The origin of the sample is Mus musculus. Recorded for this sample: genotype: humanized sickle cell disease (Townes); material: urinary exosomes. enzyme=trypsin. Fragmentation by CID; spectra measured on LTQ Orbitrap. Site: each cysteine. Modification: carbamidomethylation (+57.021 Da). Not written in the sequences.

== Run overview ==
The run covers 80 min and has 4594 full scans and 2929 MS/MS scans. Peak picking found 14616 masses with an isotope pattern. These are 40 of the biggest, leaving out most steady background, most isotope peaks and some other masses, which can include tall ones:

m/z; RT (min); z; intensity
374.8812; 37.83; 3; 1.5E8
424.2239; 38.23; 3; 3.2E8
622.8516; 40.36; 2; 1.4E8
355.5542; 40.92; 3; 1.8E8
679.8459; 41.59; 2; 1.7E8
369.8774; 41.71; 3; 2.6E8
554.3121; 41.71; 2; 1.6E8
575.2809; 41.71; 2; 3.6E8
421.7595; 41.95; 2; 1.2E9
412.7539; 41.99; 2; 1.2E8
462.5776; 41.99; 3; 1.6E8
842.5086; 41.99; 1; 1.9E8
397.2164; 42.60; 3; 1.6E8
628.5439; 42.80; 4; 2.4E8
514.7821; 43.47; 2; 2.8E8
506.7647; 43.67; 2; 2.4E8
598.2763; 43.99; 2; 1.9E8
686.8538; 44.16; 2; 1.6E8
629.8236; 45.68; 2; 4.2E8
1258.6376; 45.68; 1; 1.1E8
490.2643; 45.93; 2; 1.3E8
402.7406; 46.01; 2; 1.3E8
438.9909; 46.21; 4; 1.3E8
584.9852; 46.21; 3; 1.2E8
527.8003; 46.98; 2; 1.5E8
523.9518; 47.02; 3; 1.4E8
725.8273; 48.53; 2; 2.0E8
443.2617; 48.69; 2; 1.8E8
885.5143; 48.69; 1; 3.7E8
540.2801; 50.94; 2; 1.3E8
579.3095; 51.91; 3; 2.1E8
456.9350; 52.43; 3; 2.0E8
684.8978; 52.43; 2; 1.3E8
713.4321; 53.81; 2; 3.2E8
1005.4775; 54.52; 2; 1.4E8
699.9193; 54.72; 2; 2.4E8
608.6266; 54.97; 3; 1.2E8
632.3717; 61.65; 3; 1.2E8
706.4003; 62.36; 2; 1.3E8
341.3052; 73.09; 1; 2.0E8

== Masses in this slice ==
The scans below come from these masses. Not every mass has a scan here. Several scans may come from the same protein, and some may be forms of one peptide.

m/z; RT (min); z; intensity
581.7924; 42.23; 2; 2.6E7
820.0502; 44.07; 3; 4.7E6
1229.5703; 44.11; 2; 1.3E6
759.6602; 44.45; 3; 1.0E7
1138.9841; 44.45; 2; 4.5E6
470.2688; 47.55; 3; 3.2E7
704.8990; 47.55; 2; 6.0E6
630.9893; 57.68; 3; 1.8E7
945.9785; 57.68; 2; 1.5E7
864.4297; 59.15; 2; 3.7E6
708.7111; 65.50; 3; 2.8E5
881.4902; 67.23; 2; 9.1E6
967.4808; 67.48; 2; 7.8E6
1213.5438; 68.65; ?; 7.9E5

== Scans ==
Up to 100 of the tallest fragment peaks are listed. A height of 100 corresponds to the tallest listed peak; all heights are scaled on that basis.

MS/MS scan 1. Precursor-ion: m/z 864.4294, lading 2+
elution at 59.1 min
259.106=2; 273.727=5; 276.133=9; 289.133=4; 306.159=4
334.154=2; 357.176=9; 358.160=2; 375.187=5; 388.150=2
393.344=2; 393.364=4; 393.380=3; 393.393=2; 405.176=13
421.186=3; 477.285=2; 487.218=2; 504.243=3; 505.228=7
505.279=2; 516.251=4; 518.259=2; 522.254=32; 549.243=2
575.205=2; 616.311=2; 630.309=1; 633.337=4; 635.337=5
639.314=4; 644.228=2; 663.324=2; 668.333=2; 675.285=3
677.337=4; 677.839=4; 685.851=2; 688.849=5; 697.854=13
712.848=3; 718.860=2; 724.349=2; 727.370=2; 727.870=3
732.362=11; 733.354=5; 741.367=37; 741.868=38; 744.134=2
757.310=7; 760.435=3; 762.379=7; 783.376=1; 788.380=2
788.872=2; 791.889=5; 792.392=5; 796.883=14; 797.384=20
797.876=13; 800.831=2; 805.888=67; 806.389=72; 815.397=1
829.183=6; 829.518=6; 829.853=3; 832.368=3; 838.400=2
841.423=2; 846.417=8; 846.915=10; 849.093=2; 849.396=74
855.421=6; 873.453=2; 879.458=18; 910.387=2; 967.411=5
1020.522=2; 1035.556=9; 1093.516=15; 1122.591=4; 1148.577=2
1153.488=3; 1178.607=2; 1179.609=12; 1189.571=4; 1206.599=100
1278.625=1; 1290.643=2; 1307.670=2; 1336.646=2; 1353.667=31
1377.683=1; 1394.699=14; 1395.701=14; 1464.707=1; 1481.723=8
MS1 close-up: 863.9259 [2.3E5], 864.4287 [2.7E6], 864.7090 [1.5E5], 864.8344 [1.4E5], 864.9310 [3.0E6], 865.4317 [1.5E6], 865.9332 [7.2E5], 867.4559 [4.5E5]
Candidate: WFSQGSRPFIFQEV
Match probability: 0.99
From: Pancreatic alpha-amylase 2a5 (Amy2a5, P00688) (or a close relative)
Peak assignments:
ion	m/z
y3	375.187
y4	522.254
y5	635.337
y7	879.458
y8	1035.556
y9	1122.591
y10	1179.609
y11	1307.670
y12	1394.699
y12 2+	697.854
b2	334.154
b3	421.186
b4	549.243
b7	849.396
b9	1093.516
b10	1206.599
b11	1353.667
b11 2+	677.337
b12	1481.723
b12 2+	741.367
b13 2+	805.888
y3-H2O	357.176
y3-NH3	358.160
y4-H2O	504.243
y4-NH3	505.228
y11-NH3	1290.643
y12-NH3	1377.683
y12-H2O 2+	688.849
y13-H2O 2+	762.379
b6-H2O	675.285
b7-NH3	832.368
b10-NH3	1189.571
b11-NH3	1336.646
b11-H2O 2+	668.333
b12-NH3	1464.707
b12-H2O 2+	732.362
b13-H2O 2+	796.883
a2	306.159
a10	1178.607
precursor-H2O 2+	855.421
int. FQ	276.133
int. FQE	405.176
int. PFIF	505.279
int. IFQE	518.259
int. PFIFQ	633.337
b11 2+ iso1	677.839
b12 2+ iso1	741.868
b13-H2O 2+ iso1	797.384
b13 2+ iso1	806.389
y12 iso1	1395.701

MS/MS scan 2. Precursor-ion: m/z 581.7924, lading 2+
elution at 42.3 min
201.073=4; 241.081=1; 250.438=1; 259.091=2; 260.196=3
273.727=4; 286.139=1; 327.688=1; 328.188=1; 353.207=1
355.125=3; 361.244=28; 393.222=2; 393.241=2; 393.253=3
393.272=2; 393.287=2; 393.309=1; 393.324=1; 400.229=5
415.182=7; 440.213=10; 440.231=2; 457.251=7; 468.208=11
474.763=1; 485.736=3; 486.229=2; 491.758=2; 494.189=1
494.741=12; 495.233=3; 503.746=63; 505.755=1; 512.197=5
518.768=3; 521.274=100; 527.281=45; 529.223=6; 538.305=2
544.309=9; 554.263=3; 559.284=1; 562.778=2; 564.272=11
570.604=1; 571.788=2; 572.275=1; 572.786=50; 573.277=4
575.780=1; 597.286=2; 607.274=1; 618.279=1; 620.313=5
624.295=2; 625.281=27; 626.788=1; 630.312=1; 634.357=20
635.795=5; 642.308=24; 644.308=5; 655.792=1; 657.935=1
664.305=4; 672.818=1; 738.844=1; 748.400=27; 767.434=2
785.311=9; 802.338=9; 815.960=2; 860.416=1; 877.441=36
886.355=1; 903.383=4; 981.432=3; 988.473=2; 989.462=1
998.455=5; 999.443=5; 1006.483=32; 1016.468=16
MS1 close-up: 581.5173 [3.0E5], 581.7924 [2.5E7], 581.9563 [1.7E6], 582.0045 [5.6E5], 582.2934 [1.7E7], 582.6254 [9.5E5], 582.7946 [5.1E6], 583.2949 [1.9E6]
Candidate: none found

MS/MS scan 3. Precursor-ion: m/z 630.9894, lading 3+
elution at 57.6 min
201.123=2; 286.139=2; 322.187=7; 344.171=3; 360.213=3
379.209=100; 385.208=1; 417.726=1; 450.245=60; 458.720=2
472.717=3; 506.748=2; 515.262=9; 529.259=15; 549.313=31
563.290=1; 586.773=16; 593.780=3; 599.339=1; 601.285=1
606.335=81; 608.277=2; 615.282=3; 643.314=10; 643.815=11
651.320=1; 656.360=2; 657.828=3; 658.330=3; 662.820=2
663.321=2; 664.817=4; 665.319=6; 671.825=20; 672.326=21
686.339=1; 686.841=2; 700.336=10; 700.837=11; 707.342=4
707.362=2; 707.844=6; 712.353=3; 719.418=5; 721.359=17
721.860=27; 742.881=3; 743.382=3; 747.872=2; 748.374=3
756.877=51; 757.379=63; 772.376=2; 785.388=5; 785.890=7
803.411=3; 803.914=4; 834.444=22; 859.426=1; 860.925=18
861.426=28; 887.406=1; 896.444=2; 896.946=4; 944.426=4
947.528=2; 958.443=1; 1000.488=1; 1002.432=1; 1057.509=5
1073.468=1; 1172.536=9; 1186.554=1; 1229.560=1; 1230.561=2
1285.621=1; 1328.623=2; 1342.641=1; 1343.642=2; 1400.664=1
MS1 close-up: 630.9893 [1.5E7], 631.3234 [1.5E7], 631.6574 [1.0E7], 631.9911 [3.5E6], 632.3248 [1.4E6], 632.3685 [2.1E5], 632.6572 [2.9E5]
Candidate: VADYMNHLIDIGVAGFR
Match probability: 0.99
From: Pancreatic alpha-amylase 2a5 (Amy2a5, P00688) (or a close relative)
Peak assignments:
ion	m/z
y2	322.187
y3	379.209
y4	450.245
y5	549.313
y6	606.335
y7	719.418
y7 2+	360.213
y8	834.444
y8 2+	417.726
y9	947.528
y11 2+	599.339
y12 2+	656.360
y14 2+	803.411
y15 2+	860.925
y16 2+	896.444
b3	286.139
b8	944.426
b8 2+	472.717
b9	1057.509
b9 2+	529.259
b10	1172.536
b10 2+	586.773
b11	1285.621
b11 2+	643.314
b12	1342.641
b12 2+	671.825
b13 2+	721.359
b14 2+	756.877
b15 2+	785.388
b12-H2O 2+	662.820
b13-H2O 2+	712.353
b14-H2O 2+	747.872
int. DIGV	385.208
b11 2+ iso1	643.815
b12-H2O 2+ iso1	663.321
b12 2+ iso1	672.326
b13 2+ iso1	721.860
b14-H2O 2+ iso1	748.374
b14 2+ iso1	757.379
b15 2+ iso1	785.890
y14 2+ iso1	803.914
y15 2+ iso1	861.426
y16 2+ iso1	896.946
b12 iso1	1343.642

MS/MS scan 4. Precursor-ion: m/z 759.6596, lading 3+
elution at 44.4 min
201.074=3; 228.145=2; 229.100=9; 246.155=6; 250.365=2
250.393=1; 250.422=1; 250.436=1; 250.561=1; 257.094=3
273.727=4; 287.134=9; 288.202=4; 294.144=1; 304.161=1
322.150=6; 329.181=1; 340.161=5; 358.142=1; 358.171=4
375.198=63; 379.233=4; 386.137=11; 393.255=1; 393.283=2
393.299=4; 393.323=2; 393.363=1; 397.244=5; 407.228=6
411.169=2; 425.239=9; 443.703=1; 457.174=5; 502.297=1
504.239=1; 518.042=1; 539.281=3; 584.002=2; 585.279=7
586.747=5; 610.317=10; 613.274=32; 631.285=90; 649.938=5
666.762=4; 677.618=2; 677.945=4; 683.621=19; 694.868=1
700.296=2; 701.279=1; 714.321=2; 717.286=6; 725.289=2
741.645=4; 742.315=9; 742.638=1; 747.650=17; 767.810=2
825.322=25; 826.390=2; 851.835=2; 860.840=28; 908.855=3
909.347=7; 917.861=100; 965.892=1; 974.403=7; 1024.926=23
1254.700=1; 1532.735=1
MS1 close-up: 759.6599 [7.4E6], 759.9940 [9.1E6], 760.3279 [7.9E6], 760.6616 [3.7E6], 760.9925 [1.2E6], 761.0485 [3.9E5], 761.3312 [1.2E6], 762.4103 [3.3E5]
Candidate: EVTINADTTCGNDWVCEHR
Match probability: 0.98
From: Pancreatic alpha-amylase 2a5 (Amy2a5, P00688)
Peak assignments:
ion	m/z
y6 2+	443.703
y9 2+	586.747
y10 2+	666.762
y11 2+	717.286
y12 2+	767.810
y13 2+	825.322
y14 2+	860.840
y15 2+	917.861
y16 2+	974.403
y16 3+	649.938
y17 2+	1024.926
y17 3+	683.621
y14-H2O 2+	851.835
y15-H2O 2+	908.855
y15-NH3 2+	909.347
y16-NH3 2+	965.892
b4-H2O	425.239
b5-H2O	539.281
b6-H2O	610.317
b8-H2O	826.390
int. TIN	329.181

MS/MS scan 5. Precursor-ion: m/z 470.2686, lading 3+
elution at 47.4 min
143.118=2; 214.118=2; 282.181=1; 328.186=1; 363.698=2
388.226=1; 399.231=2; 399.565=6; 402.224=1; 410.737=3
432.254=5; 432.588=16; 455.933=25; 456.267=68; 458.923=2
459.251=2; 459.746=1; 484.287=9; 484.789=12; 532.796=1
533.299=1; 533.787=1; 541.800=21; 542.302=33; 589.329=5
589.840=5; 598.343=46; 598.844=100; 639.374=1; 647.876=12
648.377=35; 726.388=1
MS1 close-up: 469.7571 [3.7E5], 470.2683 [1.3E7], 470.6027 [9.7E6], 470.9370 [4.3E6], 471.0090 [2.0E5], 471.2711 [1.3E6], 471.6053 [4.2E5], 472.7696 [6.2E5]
Candidate: [+43.0058]-AVLDKLHNLNTK
Match probability: 0.85
From: Pancreatic alpha-amylase 2a5 (Amy2a5, P00688)
Peak assignments:
ion	m/z
y5	589.329
y6	726.388
y6 2+	363.698
y8 2+	484.287
y9 2+	541.800
y10 2+	598.343
y10 3+	399.231
y11 2+	647.876
y11 3+	432.254
b2	214.118
b7 2+	410.737
y9-H2O 2+	532.796
b7-NH3 2+	402.224
int. VLD	328.186
y9-H2O 2+ iso1	533.299

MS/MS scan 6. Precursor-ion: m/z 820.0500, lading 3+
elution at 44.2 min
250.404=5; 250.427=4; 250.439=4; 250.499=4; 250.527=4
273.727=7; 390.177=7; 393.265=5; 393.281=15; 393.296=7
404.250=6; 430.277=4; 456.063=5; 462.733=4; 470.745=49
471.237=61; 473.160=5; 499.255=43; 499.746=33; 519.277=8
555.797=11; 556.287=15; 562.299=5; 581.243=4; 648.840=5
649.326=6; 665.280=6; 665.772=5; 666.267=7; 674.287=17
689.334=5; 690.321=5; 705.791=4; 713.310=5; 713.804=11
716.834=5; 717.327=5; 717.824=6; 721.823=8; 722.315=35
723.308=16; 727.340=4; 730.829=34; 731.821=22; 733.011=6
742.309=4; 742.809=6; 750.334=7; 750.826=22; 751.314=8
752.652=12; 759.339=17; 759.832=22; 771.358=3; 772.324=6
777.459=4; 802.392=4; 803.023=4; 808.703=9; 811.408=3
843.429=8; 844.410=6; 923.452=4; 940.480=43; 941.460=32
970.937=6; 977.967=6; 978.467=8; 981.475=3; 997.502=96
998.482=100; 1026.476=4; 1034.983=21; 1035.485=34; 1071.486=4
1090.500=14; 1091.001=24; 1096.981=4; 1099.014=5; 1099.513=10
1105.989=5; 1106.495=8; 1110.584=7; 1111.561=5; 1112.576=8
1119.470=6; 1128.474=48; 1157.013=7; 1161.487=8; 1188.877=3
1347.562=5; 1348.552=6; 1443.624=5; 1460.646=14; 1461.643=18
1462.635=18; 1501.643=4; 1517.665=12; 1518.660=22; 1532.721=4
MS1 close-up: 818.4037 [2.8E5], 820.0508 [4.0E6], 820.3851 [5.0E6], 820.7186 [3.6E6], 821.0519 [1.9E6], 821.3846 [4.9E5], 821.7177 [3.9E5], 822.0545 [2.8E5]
Candidate: NFQNGKDQNDWIGPPNNN[+0.9840]GVTK
Match probability: 0.95
From: Pancreatic alpha-amylase 2a5 (Amy2a5, P00688)
Peak assignments:
ion	m/z
y4	404.250
y5	519.277
y8	844.410
y9	941.460
y9 2+	471.237
y10	998.482
y10 2+	499.746
y11	1111.561
y11 2+	556.287
y12 2+	649.326
y18 2+	977.967
y19 2+	1034.983
y19 3+	690.321
y20 2+	1099.014
y20 3+	733.011
b3	390.177
b6	689.334
b10	1161.487
b10 2+	581.243
b11	1347.562
b11 2+	674.287
b12	1460.646
b12 2+	730.829
b13	1517.665
b13 2+	759.339
b20 2+	1105.989
y9-H2O	923.452
y19-NH3 2+	1026.476
y20-NH3 2+	1090.500
b11-H2O 2+	665.280
b11-NH3 2+	665.772
b12-NH3	1443.624
b12-H2O 2+	721.823
b12-NH3 2+	722.315
b13-H2O 2+	750.334
b13-NH3 2+	750.826
b20-H2O 2+	1096.981
int. DQND	473.160
y18 2+ iso1	978.467
y19 2+ iso1	1035.485
y20-NH3 2+ iso1	1091.001
y20 2+ iso1	1099.513
b20 2+ iso1	1106.495
b12 iso1	1461.643
b12 iso2	1462.635
b13 iso1	1518.660

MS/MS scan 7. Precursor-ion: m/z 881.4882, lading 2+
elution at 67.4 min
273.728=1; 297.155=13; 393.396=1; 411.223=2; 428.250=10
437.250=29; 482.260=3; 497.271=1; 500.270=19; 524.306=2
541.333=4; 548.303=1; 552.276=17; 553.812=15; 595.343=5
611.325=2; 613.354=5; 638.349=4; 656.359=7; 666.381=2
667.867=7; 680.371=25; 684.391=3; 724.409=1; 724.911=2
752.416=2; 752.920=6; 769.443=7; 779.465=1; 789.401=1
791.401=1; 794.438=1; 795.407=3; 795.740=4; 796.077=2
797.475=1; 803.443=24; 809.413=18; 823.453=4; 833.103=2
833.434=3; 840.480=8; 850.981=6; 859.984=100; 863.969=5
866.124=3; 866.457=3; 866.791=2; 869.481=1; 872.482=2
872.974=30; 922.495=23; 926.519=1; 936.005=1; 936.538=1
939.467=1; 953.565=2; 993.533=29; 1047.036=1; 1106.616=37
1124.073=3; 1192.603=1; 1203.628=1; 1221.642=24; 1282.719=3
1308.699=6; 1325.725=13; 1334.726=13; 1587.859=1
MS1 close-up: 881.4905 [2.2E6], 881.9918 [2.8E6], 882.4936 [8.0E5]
Candidate: [+43.0058]-LTGLLDLALEKDYVR
Match probability: 0.35
From: Pancreatic alpha-amylase 2a5 (Amy2a5, P00688), if the peptide is right
Peak assignments:
ion	m/z
y3	437.250
y4	552.276
y5	680.371
y6	809.413
y7	922.495
y8	993.533
y8 2+	497.271
y9	1106.616
y9 2+	553.812
y10	1221.642
y10 2+	611.325
y11	1334.726
y11 2+	667.867
y12 2+	724.409
y13 2+	752.920
y14 2+	803.443
b4	428.250
b5	541.333
b6	656.359
b7	769.443
b8	840.480
b9	953.565
b12	1325.725
b14	1587.859
b14 2+	794.438
y6-H2O	791.401
y10-H2O	1203.628
b3-H2O	297.155
b6-H2O	638.349
b12-NH3	1308.699
precursor-H2O 2+	872.482
precursor-NH3 2+	872.974
y12 2+ iso1	724.911

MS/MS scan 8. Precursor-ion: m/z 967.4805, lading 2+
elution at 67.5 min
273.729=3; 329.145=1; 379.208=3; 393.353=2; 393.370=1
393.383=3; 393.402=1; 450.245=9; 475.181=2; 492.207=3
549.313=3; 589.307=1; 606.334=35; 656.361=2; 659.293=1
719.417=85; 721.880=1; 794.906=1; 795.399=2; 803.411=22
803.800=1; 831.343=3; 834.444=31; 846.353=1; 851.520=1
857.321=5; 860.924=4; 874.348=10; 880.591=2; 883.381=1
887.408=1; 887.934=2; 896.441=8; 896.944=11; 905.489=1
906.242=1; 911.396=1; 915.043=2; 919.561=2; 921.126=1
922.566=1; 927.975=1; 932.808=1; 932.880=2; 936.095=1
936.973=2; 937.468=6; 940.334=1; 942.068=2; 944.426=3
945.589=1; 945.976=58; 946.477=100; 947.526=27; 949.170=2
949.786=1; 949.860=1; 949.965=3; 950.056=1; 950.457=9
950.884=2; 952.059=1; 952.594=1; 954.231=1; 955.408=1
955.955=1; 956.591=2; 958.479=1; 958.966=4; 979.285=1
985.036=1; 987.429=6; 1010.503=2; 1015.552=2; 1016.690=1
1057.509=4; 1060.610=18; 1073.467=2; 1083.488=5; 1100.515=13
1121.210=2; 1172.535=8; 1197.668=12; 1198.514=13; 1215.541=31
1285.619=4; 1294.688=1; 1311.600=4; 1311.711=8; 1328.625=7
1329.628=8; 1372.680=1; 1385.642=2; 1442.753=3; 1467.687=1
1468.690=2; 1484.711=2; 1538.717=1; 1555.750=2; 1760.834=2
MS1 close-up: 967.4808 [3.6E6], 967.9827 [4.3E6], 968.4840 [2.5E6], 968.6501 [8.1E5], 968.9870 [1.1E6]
Relative to scan 3, this peptide measures about 43.00 Da heavier. Recurring here: scan 3's y6, y7, y8, y9, y12 2+, y14 2+, y15 2+ and y16 2+. Shifted by that mass: that scan's b3 to 329.145, b8 to 987.429, b9 to 1100.515, b10 to 1215.541, b11 to 1328.625.
Candidate: [+43.0058]-VADYMNHLIDIGVAGFR
Match probability: 0.60
From: Pancreatic alpha-amylase 2a5 (Amy2a5, P00688) (or a close relative), if the peptide is right
Peak assignments:
ion	m/z
y3	379.208
y4	450.245
y5	549.313
y6	606.334
y7	719.417
y8	834.444
y9	947.526
y10	1060.610
y11	1197.668
y12	1311.711
y12 2+	656.361
y13	1442.753
y13 2+	721.880
y14 2+	803.411
y15 2+	860.924
y16 2+	896.441
b3	329.145
b4	492.207
b7	874.348
b8	987.429
b9	1100.515
b10	1215.541
b11	1328.625
b12	1385.642
b13	1484.711
b14	1555.750
y6-NH3	589.307
y12-NH3	1294.688
y16-NH3 2+	887.934
b7-NH3	857.321
b9-NH3	1083.488
b10-NH3	1198.514
b11-NH3	1311.600
b13-NH3	1467.687
b14-NH3	1538.717
a7	846.353
precursor-H2O 2+	958.479
precursor-NH3 2+	958.966
y16 2+ iso1	896.944
b11 iso1	1329.628
b13-NH3 iso1	1468.690

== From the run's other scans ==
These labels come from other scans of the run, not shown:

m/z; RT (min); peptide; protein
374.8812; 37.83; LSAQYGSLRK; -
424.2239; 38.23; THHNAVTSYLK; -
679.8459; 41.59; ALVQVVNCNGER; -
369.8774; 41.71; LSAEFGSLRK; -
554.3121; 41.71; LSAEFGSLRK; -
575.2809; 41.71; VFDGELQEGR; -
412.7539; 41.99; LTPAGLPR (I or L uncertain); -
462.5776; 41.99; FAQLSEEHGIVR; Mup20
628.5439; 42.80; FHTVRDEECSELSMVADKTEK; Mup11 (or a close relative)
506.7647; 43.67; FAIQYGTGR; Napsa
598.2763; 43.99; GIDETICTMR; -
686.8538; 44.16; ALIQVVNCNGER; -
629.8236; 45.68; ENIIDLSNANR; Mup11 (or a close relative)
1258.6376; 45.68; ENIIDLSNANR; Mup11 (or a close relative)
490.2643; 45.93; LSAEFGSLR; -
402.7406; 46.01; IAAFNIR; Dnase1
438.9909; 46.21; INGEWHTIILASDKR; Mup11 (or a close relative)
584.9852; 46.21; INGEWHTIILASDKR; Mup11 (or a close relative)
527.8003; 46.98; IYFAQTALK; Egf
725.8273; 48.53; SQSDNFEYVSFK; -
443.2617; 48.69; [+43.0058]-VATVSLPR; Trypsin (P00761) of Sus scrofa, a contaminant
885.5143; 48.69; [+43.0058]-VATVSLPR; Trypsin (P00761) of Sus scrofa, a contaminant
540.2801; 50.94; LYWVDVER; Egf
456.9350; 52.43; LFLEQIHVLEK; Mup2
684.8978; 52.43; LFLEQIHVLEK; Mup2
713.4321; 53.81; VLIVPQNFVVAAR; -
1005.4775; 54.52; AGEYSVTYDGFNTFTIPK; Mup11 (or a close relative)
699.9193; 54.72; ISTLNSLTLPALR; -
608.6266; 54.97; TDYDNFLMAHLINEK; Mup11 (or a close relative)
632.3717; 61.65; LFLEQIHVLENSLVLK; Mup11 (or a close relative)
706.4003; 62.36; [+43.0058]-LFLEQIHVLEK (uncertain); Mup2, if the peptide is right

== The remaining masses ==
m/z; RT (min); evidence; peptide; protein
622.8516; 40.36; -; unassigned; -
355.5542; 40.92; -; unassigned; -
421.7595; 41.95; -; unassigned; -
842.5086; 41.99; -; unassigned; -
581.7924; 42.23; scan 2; unassigned; -
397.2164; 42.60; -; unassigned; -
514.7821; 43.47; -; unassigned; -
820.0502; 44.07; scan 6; NFQNGKDQNDWIGPPNNN[+0.9840]GVTK; Amy2a5
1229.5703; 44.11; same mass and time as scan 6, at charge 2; NFQNGKDQNDWIGPPNNN[+0.9840]GVTK; Amy2a5
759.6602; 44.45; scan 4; EVTINADTTCGNDWVCEHR; Amy2a5
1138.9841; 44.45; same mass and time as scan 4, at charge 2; EVTINADTTCGNDWVCEHR; Amy2a5
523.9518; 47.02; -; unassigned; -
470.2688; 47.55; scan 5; [+43.0058]-AVLDKLHNLNTK; Amy2a5
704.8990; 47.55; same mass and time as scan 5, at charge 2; [+43.0058]-AVLDKLHNLNTK; Amy2a5
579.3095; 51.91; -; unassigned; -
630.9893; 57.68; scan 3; VADYMNHLIDIGVAGFR; Amy2a5 (or a close relative)
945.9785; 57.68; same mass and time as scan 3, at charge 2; VADYMNHLIDIGVAGFR; Amy2a5 (or a close relative)
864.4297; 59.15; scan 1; WFSQGSRPFIFQEV; Amy2a5 (or a close relative)
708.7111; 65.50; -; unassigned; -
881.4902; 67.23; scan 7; [+43.0058]-LTGLLDLALEKDYVR (only a guess); Amy2a5, if the peptide is right
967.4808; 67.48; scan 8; [+43.0058]-VADYMNHLIDIGVAGFR (uncertain); Amy2a5 (or a close relative), if the peptide is right
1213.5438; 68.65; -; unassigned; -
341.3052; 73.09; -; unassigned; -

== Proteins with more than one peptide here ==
- Scans 1, 3, 4, 5 and 6: 5 peptides of Pancreatic alpha-amylase 2a5 (Amy2a5, P00688). These scans cover residues 191-207, 221-246 and 359-399 of its 508 residues. 2 of the peptides could also come from a close relative. Scans 7 and 8 may belong here too.